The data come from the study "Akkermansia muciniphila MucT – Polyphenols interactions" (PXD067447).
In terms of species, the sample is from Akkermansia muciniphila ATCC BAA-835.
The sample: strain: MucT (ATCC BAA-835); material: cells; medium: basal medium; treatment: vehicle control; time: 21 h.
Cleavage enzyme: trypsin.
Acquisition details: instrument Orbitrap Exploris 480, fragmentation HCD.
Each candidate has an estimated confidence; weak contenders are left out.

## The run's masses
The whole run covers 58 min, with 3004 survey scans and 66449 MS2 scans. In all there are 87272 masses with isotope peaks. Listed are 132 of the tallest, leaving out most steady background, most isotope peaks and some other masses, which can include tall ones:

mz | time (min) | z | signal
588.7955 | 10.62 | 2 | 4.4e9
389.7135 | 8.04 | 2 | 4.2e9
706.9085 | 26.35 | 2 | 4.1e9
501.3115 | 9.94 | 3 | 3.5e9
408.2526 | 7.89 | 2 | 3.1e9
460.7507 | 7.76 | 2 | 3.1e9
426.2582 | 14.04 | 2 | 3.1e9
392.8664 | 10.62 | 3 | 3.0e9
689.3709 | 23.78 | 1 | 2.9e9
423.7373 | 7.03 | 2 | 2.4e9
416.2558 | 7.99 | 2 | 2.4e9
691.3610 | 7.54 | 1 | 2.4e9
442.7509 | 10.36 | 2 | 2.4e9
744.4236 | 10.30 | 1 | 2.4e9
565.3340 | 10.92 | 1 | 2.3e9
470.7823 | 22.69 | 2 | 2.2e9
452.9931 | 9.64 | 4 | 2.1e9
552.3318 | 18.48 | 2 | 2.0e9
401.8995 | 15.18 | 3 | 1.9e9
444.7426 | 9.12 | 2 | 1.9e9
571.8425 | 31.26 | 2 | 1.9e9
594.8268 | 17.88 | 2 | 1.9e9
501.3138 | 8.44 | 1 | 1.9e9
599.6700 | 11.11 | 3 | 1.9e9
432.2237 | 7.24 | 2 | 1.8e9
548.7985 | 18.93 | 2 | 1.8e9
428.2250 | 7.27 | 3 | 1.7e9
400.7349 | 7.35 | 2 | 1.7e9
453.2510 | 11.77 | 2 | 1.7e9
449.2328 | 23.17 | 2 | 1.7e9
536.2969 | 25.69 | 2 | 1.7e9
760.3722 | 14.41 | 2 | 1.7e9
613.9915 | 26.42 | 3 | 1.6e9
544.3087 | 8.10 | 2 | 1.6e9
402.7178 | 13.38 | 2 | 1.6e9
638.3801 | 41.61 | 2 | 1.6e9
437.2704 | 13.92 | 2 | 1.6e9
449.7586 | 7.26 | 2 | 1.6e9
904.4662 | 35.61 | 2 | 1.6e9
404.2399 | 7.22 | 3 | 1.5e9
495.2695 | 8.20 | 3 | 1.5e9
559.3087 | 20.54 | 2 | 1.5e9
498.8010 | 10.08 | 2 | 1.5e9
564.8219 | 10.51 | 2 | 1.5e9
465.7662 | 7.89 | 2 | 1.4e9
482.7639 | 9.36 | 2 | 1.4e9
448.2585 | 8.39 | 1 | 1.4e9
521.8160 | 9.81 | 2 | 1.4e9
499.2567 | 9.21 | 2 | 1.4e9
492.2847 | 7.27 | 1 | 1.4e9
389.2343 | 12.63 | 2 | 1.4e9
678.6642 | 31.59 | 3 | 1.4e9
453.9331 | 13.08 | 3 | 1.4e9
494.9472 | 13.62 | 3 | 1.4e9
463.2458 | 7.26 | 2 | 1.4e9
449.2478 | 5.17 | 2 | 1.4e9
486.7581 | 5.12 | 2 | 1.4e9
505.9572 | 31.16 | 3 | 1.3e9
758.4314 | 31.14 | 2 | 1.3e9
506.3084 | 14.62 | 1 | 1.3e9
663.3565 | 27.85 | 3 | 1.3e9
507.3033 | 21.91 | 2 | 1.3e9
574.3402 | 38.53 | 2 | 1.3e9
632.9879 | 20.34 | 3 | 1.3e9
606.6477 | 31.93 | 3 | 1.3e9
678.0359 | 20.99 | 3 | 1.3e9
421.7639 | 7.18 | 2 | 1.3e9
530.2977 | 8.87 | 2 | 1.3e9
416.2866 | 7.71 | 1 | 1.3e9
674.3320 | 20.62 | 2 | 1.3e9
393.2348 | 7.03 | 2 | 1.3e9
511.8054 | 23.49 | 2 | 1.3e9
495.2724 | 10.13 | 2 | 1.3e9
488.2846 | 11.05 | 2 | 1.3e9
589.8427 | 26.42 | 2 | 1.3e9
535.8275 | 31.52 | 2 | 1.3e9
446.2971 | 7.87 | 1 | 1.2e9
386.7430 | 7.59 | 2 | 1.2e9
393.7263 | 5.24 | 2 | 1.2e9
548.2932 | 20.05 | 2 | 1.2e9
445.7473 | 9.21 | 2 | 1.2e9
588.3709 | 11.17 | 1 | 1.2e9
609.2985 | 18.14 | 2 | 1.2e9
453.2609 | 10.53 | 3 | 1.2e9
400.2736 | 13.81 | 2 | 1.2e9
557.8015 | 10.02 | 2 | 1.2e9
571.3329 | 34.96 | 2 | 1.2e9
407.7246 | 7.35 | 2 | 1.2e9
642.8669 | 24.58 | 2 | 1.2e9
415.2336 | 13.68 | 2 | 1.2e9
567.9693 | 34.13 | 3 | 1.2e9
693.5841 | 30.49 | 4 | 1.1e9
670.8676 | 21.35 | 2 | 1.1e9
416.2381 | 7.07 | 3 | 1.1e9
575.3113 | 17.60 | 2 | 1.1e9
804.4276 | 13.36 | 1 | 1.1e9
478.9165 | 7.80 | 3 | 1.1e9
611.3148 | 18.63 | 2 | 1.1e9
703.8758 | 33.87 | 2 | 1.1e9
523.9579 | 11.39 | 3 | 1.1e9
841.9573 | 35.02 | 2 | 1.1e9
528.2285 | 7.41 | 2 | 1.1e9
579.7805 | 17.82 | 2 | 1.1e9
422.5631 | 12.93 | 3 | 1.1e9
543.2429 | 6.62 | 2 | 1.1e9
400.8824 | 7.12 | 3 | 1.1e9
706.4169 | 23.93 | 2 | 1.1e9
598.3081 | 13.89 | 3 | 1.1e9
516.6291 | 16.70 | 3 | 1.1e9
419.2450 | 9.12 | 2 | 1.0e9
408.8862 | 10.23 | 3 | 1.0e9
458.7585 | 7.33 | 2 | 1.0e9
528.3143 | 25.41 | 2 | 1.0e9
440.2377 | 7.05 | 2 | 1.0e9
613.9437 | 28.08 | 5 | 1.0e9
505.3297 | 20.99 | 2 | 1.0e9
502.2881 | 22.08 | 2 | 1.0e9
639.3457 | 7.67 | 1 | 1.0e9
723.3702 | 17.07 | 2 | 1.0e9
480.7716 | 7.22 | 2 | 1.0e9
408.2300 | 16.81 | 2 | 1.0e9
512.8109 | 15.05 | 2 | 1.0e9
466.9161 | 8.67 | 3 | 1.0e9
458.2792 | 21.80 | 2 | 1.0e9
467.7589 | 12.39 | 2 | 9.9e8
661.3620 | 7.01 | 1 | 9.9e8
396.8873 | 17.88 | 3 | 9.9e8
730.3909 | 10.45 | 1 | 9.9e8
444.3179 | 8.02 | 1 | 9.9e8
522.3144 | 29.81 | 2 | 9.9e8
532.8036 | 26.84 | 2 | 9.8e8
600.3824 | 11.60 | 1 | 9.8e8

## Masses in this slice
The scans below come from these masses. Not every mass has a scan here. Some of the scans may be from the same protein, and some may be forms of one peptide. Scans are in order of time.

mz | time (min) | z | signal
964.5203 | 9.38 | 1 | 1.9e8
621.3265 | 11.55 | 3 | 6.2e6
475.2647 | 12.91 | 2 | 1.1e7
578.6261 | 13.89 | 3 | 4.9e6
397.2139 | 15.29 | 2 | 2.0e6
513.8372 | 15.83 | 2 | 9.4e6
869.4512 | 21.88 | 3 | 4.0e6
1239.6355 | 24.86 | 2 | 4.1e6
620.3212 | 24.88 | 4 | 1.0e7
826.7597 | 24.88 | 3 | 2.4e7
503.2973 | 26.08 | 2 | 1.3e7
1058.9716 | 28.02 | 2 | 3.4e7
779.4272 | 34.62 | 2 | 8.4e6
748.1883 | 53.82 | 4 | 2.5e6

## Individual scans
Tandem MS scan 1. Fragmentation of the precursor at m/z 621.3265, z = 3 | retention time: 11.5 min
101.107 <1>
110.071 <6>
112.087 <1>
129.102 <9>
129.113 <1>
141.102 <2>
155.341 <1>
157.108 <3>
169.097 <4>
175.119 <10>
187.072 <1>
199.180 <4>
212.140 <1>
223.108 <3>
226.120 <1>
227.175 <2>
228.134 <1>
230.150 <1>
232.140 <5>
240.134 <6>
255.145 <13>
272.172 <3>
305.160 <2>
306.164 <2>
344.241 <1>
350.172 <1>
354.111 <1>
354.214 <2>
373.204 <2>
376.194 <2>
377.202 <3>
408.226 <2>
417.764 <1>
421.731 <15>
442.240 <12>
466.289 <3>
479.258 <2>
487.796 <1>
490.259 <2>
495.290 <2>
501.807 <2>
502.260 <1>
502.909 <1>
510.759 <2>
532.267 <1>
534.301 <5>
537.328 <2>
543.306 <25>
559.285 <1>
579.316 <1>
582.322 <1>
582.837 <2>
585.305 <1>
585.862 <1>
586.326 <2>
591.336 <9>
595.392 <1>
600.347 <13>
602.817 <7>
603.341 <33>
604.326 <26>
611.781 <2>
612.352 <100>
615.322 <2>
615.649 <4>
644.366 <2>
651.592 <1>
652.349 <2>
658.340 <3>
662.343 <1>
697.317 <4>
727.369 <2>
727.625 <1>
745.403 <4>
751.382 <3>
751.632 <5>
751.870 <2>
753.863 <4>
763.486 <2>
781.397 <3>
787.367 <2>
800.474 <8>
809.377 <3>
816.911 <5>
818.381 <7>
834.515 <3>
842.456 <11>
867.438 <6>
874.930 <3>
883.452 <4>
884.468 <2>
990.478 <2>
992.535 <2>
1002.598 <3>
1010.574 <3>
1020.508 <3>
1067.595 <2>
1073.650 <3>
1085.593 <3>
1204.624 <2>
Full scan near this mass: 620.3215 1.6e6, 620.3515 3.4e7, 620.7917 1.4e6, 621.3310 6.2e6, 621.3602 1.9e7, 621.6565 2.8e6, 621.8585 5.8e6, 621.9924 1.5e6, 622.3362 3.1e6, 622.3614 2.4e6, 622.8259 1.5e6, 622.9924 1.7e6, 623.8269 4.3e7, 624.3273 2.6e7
Peak identities:
  175.12 y1 +R
  745.40 y6
  373.20 y6^2
  842.46 y7 +P
  421.73 y7^2
  490.26 y8^2 +H
  1204.62 y10 +PQ
  602.82 y10^2
  652.35 y11^2 +V
  781.40 y13^2 +EE
  816.91 y14^2 +A
  867.44 y15^2 +T
  230.15 b2 +KT
  658.34 b6
  883.45 b8 +PQ
  1020.51 b9 +H
  510.76 b9^2
  559.29 b10^2 +P
  157.11 y1-18
  212.14 b2-18
  101.11 a1
  615.32 prec-18^3
  615.65 prec-17^3
  110.07 H immonium
  112.09 R-17 immonium
  129.11 R immonium
Sequence: KTAEEVPQHPPVKMDR [very high]
From: DNA primase (dnaG, B2UM01)

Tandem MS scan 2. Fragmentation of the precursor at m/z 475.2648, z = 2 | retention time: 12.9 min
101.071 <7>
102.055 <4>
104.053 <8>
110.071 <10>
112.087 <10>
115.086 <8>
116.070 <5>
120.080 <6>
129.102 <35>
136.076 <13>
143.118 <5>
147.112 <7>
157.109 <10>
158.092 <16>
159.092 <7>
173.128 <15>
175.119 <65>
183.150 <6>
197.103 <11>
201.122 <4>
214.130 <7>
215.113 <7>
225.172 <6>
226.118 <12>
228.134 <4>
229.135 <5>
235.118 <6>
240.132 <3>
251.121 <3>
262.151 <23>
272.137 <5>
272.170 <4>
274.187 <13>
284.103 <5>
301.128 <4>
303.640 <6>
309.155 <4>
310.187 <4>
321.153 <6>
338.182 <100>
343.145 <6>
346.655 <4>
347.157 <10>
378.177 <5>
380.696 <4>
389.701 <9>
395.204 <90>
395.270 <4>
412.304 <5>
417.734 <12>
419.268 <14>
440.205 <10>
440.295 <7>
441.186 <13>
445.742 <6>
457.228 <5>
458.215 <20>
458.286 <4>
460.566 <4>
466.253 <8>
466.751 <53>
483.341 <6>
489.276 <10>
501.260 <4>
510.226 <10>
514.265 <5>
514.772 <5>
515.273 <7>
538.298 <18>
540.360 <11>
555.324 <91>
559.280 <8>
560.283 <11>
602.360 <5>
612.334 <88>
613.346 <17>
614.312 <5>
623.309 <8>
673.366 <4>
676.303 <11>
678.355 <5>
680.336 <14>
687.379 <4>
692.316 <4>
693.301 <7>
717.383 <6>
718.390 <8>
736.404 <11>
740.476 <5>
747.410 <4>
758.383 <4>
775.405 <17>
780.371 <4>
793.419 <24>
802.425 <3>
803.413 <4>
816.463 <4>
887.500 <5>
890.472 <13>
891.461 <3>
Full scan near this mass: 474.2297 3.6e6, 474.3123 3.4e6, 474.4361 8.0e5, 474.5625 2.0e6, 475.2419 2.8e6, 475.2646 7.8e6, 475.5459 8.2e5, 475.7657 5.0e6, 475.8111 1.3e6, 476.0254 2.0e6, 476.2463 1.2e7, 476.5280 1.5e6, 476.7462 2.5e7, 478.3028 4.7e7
Peak identities:
  175.12 y1 +R
  395.20 y3 +YG
  510.23 y4 +D
  680.34 y6 +AV
  793.42 y7 +L
  440.30 b4
  555.32 b5 +D
  718.39 b6 +Y
  775.41 b7 +G
  157.11 y1-18
  158.09 y1-17
  214.13 y2-18
  215.11 y2-17
  378.18 y3-17
  538.30 b5-17
  758.38 b7-17
  412.30 a4
  747.41 a7
  466.75 prec-17^2
  112.09 R-17 immonium
  136.08 Y immonium
Sequence: RLAVDYGR [very high]
From: RNA polymerase, sigma-24 subunit, ECF subfamily (Amuc_1842, B2UN48)

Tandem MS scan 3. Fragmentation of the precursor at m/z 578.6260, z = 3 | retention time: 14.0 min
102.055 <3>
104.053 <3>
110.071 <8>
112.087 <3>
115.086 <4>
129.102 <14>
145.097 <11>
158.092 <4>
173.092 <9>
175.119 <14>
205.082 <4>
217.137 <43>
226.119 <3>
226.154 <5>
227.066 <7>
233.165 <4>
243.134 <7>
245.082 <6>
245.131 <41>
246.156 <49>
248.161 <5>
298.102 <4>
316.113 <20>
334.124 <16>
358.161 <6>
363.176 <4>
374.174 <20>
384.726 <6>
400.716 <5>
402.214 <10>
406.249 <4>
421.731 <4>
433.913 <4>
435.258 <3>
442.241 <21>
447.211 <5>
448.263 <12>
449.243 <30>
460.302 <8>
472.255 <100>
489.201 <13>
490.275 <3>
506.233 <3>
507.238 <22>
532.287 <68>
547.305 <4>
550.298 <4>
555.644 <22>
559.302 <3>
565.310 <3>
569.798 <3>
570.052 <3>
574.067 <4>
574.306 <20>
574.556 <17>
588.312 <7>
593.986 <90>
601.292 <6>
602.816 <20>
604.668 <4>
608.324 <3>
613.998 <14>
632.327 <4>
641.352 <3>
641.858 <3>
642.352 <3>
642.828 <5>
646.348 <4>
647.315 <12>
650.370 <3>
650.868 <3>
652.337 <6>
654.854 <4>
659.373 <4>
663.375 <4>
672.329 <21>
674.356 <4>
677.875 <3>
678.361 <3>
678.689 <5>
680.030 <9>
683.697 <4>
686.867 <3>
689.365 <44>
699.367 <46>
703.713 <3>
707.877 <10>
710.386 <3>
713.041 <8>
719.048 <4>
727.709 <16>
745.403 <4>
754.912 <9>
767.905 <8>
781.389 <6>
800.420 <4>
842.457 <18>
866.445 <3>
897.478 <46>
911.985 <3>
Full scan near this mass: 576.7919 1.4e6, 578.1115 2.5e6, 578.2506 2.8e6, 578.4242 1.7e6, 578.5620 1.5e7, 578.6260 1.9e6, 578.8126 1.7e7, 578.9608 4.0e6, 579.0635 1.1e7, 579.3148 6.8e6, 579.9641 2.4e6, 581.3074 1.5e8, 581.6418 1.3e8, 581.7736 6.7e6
Relative to scan 1, the neutral mass is about 128.10 Da lighter. Shared peaks include scan 1's y1, y6, y7, y7^2, y10^2 and y13^2.
Peak identities:
  175.12 y1 +R
  745.40 y6
  842.46 y7 +P
  421.73 y7^2
  602.82 y10^2 +PQH
  781.39 y13^2 +EEV
  173.09 b2 +TA
  158.09 y1-17
  145.10 a2
  102.06 E immonium
  104.05 M immonium
  110.07 H immonium
  112.09 R-17 immonium
Sequence: TAEEVPQHPPVKMDR [high]
From: DNA primase (dnaG, B2UM01)

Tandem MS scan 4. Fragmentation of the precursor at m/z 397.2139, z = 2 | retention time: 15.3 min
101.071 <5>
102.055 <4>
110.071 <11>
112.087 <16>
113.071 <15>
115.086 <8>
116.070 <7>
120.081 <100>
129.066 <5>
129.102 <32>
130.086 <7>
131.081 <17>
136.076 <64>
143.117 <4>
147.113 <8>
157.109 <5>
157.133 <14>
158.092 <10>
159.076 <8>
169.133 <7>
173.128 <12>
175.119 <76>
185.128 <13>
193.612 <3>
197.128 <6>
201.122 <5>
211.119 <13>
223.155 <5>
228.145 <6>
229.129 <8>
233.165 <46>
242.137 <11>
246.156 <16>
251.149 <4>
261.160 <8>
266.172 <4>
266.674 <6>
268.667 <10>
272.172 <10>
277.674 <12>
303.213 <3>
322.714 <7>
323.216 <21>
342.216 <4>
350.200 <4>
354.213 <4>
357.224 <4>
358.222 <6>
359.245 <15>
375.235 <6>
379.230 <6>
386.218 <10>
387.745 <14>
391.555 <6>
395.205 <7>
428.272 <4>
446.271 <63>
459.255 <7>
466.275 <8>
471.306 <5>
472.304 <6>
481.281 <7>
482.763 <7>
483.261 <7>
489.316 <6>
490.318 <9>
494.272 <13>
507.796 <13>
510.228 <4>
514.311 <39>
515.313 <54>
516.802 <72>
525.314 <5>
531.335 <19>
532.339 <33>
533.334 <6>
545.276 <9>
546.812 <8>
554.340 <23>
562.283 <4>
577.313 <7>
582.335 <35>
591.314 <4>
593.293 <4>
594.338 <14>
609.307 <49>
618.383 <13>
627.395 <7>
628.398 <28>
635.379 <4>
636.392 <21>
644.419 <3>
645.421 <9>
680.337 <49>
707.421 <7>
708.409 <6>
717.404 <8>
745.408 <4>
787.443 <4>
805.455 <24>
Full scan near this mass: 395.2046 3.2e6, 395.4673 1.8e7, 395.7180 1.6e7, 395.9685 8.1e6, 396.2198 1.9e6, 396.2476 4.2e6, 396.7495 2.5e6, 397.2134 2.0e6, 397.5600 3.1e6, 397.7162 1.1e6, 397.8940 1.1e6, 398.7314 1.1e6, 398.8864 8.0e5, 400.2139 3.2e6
Compared with scan 2, the neutral mass is about 156.10 Da lighter. Shared peaks include scan 2's y1, y3, y4 and y6. Shifted by that mass: that scan's b6 to 562.28 (b5 here).
Peak identities:
  175.12 y1 +R
  395.21 y3 +YG
  510.23 y4 +D
  609.31 y5 +V
  680.34 y6 +A
  185.13 b2 +LA
  562.28 b5 +VDY
  157.11 y1-18
  158.09 y1-17
  157.13 a2
  112.09 R-17 immonium
  136.08 Y immonium
Sequence: LAVDYGR [moderate]; alternatively IADTAFR [very low]
From: RNA polymerase, sigma-24 subunit, ECF subfamily (Amuc_1842, B2UN48), if the peptide is right

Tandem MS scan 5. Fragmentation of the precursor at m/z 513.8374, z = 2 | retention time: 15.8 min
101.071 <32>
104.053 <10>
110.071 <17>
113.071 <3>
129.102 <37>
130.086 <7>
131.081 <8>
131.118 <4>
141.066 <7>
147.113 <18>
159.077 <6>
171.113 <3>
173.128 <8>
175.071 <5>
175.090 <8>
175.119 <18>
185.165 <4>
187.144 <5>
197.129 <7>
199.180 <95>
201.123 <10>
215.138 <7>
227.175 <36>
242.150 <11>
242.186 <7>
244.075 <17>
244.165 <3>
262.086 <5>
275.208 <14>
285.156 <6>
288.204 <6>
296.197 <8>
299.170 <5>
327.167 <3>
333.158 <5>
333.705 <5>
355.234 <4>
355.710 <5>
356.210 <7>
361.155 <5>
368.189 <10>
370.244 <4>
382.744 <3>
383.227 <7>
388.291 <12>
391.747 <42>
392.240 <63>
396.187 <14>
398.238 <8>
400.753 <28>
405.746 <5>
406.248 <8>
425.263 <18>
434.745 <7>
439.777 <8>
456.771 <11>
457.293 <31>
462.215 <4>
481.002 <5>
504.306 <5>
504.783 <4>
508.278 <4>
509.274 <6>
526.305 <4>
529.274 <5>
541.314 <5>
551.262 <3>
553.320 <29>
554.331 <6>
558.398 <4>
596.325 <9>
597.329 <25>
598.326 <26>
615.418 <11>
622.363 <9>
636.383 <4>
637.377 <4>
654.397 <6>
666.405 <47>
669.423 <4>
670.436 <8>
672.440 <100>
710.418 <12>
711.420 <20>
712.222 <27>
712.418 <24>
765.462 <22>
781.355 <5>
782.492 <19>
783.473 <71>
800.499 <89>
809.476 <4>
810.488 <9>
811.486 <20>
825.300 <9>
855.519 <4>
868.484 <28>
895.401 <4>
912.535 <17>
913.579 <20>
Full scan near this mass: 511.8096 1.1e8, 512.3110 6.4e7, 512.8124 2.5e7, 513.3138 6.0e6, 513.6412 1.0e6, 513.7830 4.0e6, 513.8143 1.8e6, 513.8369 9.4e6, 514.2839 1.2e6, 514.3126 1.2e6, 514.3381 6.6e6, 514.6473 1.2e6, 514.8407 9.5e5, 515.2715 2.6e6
Peak identities:
  147.11 y1 +K
  275.21 y2 +K
  388.29 y3 +L
  558.40 y5 +GI
  615.42 y6 +G
  672.44 y7 +G
  800.50 y8 +Q
  400.75 y8^2
  913.58 y9 +L
  457.29 y9^2
  227.18 b2 +LL
  355.23 b3 +Q
  129.10 y1-18
  130.09 y1-17
  783.47 y8-17
  392.24 y8-17^2
  509.27 b6-17
  199.18 a2
  171.11 internal GI
  242.15 internal LQ
  242.19 internal LK
  285.16 internal GGGI
  299.17 internal LQG
  101.07 Q immonium
Sequence: LLQGGGILKK [very high]
From: DNA primase (dnaG, B2UM01)
Likely interfering peptide: GTCVLQHIR, 2+, precursor 513.78. Ions: b2 159.08, y1 175.12, b3 262.09, y2 288.20, b4 361.16, y3 425.26, y4 553.32, y5 666.41, y7 868.48

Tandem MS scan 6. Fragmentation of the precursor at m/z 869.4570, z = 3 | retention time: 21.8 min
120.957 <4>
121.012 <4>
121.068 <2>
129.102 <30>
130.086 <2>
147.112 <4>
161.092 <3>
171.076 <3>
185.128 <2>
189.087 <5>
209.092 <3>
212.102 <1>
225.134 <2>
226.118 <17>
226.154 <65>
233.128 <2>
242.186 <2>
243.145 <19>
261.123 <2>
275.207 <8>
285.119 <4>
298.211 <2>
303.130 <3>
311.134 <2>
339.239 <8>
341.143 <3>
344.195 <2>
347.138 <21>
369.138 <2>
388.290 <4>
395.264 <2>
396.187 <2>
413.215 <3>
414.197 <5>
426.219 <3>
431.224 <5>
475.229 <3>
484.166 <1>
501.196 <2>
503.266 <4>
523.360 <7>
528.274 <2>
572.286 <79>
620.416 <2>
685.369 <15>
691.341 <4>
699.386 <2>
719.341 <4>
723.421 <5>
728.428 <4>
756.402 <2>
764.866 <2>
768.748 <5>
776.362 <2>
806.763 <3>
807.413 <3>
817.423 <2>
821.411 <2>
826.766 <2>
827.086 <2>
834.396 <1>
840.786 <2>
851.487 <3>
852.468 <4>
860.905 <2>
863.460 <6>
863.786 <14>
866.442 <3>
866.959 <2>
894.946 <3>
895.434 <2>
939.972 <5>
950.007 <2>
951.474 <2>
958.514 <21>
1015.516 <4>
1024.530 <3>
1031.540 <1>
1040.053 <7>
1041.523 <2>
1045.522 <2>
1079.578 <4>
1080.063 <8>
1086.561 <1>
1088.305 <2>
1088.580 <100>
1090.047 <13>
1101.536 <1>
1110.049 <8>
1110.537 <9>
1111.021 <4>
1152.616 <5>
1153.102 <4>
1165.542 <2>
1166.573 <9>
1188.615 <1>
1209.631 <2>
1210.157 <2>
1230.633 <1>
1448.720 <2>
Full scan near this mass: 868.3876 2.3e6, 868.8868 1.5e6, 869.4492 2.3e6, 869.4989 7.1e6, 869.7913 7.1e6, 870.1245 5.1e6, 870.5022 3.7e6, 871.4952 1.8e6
Peak identities:
  147.11 y1 +K
  275.21 y2 +K
  388.29 y3 +I
  728.43 y6 +PNE
  958.51 y17^2
  1040.05 y18^2 +Y
  1088.58 y19^2 +P
  1152.62 y20^2 +K
  768.75 y20^3
  1209.63 y21^2 +N
  806.76 y21^3
  189.09 b2 +ST
  303.13 b3 +N
  431.22 b4 +K
  528.27 b5 +P
  691.34 b6 +Y
  866.44 b16^2
  939.97 b17^2 +F
  1045.52 b19^2 +PN
  1110.05 b20^2 +E
  1166.57 b21^2 +I
  1230.63 b22^2 +K
  129.10 y1-18
  130.09 y1-17
  950.01 y17-17^2
  1031.54 y18-17^2
  1079.58 y19-18^2
  1080.06 y19-17^2
  171.08 b2-18
  285.12 b3-18
  413.22 b4-18
  414.20 b4-17
  1101.54 b20-17^2
  161.09 a2
  863.46 prec-18^3
  863.79 prec-17^3
  341.14 internal PNE
  344.20 internal TNK
Sequence: STNKPYPSGTVLRDTNFPNEIKK [very high]
From: Uncharacterized protein (Amuc_0338, B2UMX1)

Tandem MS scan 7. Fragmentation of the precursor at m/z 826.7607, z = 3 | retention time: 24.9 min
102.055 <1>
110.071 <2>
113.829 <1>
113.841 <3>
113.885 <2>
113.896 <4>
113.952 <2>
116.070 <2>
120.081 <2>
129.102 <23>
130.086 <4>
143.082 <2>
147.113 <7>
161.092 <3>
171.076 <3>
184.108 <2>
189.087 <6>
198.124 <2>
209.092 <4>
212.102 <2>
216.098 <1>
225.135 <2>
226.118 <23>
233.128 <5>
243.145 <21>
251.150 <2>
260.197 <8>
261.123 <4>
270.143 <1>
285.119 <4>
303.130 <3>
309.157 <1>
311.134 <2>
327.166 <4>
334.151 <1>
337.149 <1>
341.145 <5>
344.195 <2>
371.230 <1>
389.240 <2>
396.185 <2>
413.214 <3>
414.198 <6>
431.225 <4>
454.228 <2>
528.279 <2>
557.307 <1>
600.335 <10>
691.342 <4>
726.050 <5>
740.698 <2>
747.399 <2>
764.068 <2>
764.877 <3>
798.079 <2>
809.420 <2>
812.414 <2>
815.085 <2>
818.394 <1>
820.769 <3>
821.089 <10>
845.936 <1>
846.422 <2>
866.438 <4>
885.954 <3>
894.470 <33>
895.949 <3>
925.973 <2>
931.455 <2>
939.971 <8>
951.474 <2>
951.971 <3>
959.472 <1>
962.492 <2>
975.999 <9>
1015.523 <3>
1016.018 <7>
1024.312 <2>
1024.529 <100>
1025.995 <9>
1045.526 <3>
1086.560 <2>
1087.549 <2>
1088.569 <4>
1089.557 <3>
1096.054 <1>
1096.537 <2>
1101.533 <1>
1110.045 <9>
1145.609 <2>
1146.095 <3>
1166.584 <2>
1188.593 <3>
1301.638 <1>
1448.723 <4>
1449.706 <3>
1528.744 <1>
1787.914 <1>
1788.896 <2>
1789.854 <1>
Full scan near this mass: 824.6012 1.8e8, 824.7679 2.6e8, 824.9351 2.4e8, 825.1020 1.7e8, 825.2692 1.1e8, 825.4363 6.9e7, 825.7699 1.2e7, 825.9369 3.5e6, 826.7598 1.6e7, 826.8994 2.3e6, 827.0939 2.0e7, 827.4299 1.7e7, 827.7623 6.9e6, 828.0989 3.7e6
Relative to scan 6, this peptide measures about 128.09 Da lighter. The peaks in common include that scan's b5, b6, b16^2, b17^2, b19^2, b20^2, b21^2 and y1. Moved by the same mass, divided by the ion's charge: scan 6's y3 to 260.20 (y2 here), y6 to 600.34 (y5 here), y17^2 to 894.47 (y16^2 here), y18^2 to 976.00 (y17^2 here), y19^2 to 1024.53 (y18^2 here).
Peak identities:
  147.11 y1 +K
  260.20 y2 +I
  389.24 y3 +E
  600.34 y5 +PN
  747.40 y6 +F
  962.49 y8 +TN
  845.94 y15^2
  1787.91 y16 +P
  894.47 y16^2
  976.00 y17^2 +Y
  1024.53 y18^2 +P
  1088.57 y19^2 +K
  726.05 y19^3
  1145.61 y20^2 +N
  764.07 y20^3
  189.09 b2 +ST
  303.13 b3 +N
  431.23 b4 +K
  528.28 b5 +P
  691.34 b6 +Y
  809.42 b15^2
  866.44 b16^2 +N
  939.97 b17^2 +F
  1045.53 b19^2 +PN
  1110.05 b20^2 +E
  1166.58 b21^2 +I
  129.10 y1-18
  130.09 y1-17
  371.23 y3-18
  885.95 y16-17^2
  1015.52 y18-18^2
  1016.02 y18-17^2
  171.08 b2-18
  285.12 b3-18
  413.21 b4-18
  414.20 b4-17
  931.46 b17-17^2
  1101.53 b20-17^2
  161.09 a2
  821.09 prec-17^3
  184.11 internal PN-28
  212.10 internal PN
  216.10 internal TN
  233.13 internal PY-28
  243.15 internal NK
  261.12 internal PY
  341.15 internal PNE
  344.20 internal TNK
  454.23 internal PNEI
  102.06 E immonium
  120.08 F immonium
Sequence: STNKPYPSGTVLRDTNFPNEIK [very high]
From: Uncharacterized protein (Amuc_0338, B2UMX1)

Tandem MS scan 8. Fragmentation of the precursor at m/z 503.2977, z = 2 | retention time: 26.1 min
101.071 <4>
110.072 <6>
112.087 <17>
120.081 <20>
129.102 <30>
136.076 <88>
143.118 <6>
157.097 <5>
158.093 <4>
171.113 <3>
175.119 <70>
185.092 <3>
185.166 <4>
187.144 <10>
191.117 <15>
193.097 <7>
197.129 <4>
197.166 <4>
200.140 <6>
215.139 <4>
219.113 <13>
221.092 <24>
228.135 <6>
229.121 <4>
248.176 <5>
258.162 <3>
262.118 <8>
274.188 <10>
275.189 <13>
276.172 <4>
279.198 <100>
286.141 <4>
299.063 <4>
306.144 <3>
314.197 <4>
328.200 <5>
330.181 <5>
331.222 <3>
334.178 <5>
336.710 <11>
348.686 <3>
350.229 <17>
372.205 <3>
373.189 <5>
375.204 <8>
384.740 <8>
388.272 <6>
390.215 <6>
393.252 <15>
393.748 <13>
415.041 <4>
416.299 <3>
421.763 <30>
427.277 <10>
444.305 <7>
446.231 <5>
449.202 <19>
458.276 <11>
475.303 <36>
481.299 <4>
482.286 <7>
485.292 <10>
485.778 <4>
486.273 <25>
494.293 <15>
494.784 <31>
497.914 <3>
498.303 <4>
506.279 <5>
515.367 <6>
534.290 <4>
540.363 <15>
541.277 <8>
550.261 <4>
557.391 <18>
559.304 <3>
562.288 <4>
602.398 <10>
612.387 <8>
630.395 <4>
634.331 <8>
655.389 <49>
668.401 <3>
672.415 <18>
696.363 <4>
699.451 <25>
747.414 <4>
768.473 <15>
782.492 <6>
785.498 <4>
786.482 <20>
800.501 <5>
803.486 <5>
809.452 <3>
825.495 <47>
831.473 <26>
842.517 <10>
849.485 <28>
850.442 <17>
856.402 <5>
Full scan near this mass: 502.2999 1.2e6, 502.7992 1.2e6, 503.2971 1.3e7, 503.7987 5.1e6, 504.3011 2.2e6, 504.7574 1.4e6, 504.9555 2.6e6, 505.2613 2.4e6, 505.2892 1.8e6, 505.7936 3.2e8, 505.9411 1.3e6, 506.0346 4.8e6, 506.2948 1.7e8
Peak identities:
  175.12 y1 +R
  331.22 y2 +R
  444.31 y3 +L
  557.39 y4 +L
  279.20 y4^2
  672.42 y5 +D
  336.71 y5^2
  785.50 y6 +I
  393.25 y6^2
  842.52 y7 +G
  421.76 y7^2
  221.09 b2 +YG
  334.18 b3 +I
  449.20 b4 +D
  562.29 b5 +L
  831.47 b7 +LR
  158.09 y1-17
  314.20 y2-17
  427.28 y3-17
  540.36 y4-17
  655.39 y5-17
  328.20 y5-17^2
  768.47 y6-17
  384.74 y6-17^2
  825.50 y7-17
  193.10 a2
  534.29 a5
  494.29 prec-18^2
  494.78 prec-17^2
  143.12 internal GI-28
  171.11 internal GI
  286.14 internal GID
  498.30 internal DLLR
  112.09 R-17 immonium
  136.08 Y immonium
Sequence: YGIDLLRR [very high]
From: RNA polymerase, sigma-24 subunit, ECF subfamily (Amuc_1842, B2UN48)

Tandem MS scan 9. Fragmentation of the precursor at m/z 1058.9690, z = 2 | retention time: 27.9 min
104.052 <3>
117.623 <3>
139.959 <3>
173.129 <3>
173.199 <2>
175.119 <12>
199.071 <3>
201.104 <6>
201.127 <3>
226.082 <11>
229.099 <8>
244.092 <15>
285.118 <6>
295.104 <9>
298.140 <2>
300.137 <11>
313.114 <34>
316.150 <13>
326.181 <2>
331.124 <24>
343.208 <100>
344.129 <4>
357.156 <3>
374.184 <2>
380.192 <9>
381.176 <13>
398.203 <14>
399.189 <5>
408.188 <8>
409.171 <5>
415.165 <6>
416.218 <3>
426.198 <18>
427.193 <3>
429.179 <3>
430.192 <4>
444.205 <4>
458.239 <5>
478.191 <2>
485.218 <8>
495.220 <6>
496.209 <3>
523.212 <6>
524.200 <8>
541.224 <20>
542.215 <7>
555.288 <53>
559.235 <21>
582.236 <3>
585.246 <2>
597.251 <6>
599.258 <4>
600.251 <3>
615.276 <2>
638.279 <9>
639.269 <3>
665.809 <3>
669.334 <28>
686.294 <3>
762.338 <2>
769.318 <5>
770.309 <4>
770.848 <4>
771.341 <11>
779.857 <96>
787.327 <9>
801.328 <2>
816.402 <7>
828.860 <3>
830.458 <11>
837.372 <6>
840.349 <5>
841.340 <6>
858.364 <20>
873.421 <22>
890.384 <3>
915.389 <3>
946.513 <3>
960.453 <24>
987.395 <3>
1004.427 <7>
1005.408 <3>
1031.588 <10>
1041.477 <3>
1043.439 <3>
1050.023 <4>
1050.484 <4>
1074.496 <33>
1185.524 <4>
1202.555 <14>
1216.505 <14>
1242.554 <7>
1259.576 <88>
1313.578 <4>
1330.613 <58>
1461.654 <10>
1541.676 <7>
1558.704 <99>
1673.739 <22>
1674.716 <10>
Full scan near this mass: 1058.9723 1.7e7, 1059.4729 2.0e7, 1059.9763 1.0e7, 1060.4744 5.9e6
Peak identities:
  175.12 y1 +R
  343.21 y3 +PA
  458.24 y4 +D
  555.29 y5 +P
  669.33 y6 +N
  816.40 y7 +F
  873.42 y8 +G
  960.45 y9 +S
  1074.50 y10 +N
  1202.56 y11 +Q
  1259.58 y12 +G
  1330.61 y13 +A
  665.81 y13^2
  1461.65 y14 +M
  1558.70 y15 +P
  779.86 y15^2
  1673.74 y16 +D
  837.37 y16^2
  244.09 b2 +EN
  331.12 b3 +S
  444.21 b4 +L
  559.24 b5 +D
  787.33 b7 +PM
  858.36 b8 +A
  915.39 b9 +G
  1043.44 b10 +Q
  326.18 y3-17
  1185.52 y11-17
  1242.55 y12-17
  1313.58 y13-17
  1541.68 y15-17
  770.85 y15-18^2
  771.34 y15-17^2
  828.86 y16-17^2
  226.08 b2-18
  313.11 b3-18
  426.20 b4-18
  541.22 b5-18
  638.28 b6-18
  769.32 b7-18
  770.31 b7-17
  840.35 b8-18
  841.34 b8-17
  201.10 internal PM-28
  229.10 internal PM
  298.14 internal SLD-18
  300.14 internal PMA
  316.15 internal SLD
  344.13 internal DPM
  357.16 internal PMAG
  381.18 internal PDPA
  415.17 internal DPMA
  430.19 internal NSLD
  485.22 internal PMAGQ
  599.26 internal PMAGQN
  104.05 M immonium
Sequence: ENSLDPMAGQNSGFNPDPAR [very high]
From: Uncharacterized protein (Amuc_0338, B2UMX1)

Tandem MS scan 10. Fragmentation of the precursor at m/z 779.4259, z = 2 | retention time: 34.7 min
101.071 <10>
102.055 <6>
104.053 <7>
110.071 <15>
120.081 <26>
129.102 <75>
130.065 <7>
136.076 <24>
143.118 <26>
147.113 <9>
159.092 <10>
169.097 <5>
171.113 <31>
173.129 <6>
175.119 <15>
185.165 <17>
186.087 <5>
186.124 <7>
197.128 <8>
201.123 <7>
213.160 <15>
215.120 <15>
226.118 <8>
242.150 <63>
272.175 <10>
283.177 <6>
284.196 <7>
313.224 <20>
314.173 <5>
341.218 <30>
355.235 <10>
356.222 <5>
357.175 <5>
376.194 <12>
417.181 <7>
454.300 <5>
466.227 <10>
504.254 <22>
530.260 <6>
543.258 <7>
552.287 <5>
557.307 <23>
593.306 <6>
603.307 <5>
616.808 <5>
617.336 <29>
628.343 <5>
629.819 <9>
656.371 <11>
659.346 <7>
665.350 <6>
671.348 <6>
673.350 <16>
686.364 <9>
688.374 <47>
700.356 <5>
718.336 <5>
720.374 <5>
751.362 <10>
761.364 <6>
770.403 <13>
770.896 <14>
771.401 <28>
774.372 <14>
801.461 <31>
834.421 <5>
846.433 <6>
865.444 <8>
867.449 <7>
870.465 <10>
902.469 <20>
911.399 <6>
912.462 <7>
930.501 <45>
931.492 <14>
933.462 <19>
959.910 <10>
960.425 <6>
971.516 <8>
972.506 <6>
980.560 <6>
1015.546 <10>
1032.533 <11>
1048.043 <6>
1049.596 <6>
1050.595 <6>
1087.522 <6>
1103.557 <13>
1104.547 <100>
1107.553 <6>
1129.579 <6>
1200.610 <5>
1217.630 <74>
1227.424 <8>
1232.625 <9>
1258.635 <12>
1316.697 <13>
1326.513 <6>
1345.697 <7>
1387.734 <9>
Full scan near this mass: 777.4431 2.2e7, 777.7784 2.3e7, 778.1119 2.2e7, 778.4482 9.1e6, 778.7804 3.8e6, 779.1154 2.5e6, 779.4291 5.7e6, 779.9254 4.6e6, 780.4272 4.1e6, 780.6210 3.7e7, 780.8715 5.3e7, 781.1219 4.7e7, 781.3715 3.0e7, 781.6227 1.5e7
Peak identities:
  175.12 y1 +R
  376.19 y3 +NS
  504.25 y4 +Q
  617.34 y5 +L
  688.37 y6 +A
  801.46 y7 +L
  930.50 y8 +E
  1104.55 y9 +C(+71.04)
  1217.63 y10 +L
  1316.70 y11 +V
  1387.73 y12 +A
  171.11 b2 +AV
  242.15 b3 +A
  341.22 b4 +V
  454.30 b5 +L
  628.34 b6 +C(+71.04)
  671.35 y6-17
  1087.52 y9-17
  1200.61 y10-17
  143.12 a2
  313.22 a4
  185.17 internal VL-28
  213.16 internal VL
  284.20 internal AVL
  314.17 internal ELA
  417.18 internal LC(+71.04)E
  101.07 Q immonium
  102.06 E immonium
Sequence: AVAVLC(+71.04)ELALQNSR [high]
From: DNA primase (dnaG, B2UM01)

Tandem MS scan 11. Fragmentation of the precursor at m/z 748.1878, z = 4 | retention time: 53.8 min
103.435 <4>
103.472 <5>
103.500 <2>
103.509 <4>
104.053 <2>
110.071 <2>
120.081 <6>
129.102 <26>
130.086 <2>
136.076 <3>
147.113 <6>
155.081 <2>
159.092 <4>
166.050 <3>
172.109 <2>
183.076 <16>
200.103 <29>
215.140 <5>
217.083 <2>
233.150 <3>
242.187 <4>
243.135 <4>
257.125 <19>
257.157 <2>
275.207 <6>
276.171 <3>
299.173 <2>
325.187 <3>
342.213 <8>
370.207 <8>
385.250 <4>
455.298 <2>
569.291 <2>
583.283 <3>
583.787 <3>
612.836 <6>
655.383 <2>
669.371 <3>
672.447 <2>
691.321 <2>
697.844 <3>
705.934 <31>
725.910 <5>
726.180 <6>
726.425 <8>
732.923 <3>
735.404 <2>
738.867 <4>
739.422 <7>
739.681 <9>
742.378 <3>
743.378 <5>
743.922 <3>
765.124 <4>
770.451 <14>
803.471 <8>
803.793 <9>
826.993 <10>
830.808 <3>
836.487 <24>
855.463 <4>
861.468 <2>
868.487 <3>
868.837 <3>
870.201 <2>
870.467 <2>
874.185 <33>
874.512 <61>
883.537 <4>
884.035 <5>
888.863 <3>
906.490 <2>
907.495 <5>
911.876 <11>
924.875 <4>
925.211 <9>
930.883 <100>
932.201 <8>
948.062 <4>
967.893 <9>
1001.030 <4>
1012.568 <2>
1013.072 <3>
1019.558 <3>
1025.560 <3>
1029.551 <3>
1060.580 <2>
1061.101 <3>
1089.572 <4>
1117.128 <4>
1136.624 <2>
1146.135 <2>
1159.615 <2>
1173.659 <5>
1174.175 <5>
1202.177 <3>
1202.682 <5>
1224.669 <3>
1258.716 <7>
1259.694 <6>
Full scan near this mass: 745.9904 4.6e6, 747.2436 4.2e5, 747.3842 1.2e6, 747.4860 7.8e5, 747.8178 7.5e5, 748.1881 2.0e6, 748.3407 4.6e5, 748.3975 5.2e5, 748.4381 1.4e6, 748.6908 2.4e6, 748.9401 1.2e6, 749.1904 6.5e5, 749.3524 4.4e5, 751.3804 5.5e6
Relative to scan 5, this peptide measures about 1963.06 Da heavier. Shared peaks include scan 5's y1, y2 and y7.
Peak identities:
  147.11 y1 +K
  275.21 y2 +K
  672.45 y7
  705.93 y13^2
  770.45 y14^2 +E
  826.99 y15^2 +L
  883.54 y16^2 +L
  948.06 y17^2 +E
  1012.57 y18^2 +E
  765.12 y20^3 +RI
  803.47 y21^3 +D
  836.49 y22^3 +V
  874.19 y23^3 +I
  911.88 y24^3 +L
  930.88 y25^3 +G
  200.10 b2 +AQ
  257.13 b3 +G
  370.21 b4 +L
  1224.67 b11
  612.84 b11^2
  669.37 b12^2 +L
  725.91 b13^2 +L
  129.10 y1-18
  130.09 y1-17
  183.08 b2-17
  172.11 a2
  342.21 a4
  743.92 prec-17^4
  215.14 internal IE-28
  242.19 internal LK
  243.14 internal IE
  299.17 internal QGL
  104.05 M immonium
  874.51 y23^3 13C
  884.04 y16^2 13C
  1013.07 y18^2 13C
Sequence: AQGLIVDRIEELLEPMRLLQGGGILKK [very high]
From: DNA primase (dnaG, B2UM01)

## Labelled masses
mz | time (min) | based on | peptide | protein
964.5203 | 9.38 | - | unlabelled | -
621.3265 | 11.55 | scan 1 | KTAEEVPQHPPVKMDR | dnaG
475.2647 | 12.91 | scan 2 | RLAVDYGR | RNA polymerase, sigma-24 subunit, ECF subfamily (B2UN48)
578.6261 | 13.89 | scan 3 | TAEEVPQHPPVKMDR | dnaG
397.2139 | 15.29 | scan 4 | LAVDYGR (uncertain) | RNA polymerase, sigma-24 subunit, ECF subfamily (B2UN48), if the peptide is right
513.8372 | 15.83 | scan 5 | LLQGGGILKK | dnaG
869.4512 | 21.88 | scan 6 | STNKPYPSGTVLRDTNFPNEIKK | Uncharacterized protein (B2UMX1)
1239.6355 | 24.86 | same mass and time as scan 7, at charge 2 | STNKPYPSGTVLRDTNFPNEIK | Uncharacterized protein (B2UMX1)
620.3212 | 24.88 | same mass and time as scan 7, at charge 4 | STNKPYPSGTVLRDTNFPNEIK | Uncharacterized protein (B2UMX1)
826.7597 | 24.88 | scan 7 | STNKPYPSGTVLRDTNFPNEIK | Uncharacterized protein (B2UMX1)
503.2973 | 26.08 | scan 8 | YGIDLLRR | RNA polymerase, sigma-24 subunit, ECF subfamily (B2UN48)
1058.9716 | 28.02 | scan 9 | ENSLDPMAGQNSGFNPDPAR | Uncharacterized protein (B2UMX1)
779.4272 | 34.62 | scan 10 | AVAVLC(+71.04)ELALQNSR | dnaG
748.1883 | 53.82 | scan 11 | AQGLIVDRIEELLEPMRLLQGGGILKK | dnaG

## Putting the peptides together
- Scans 1, 3, 5, 10 and 11: 5 peptides of DNA primase (dnaG, B2UM01). These scans cover residues 447-503 of its 599 residues.
- Scans 2 and 8: 2 peptides of RNA polymerase, sigma-24 subunit, ECF subfamily (Amuc_1842, B2UN48). These scans cover residues 96-103 and 188-195 of its 204 residues. Scan 4 may belong here too.
- Scans 6, 7 and 9: 3 peptides of Uncharacterized protein (Amuc_0338, B2UMX1). These scans cover residues 71-90 and 172-194 of its 198 residues.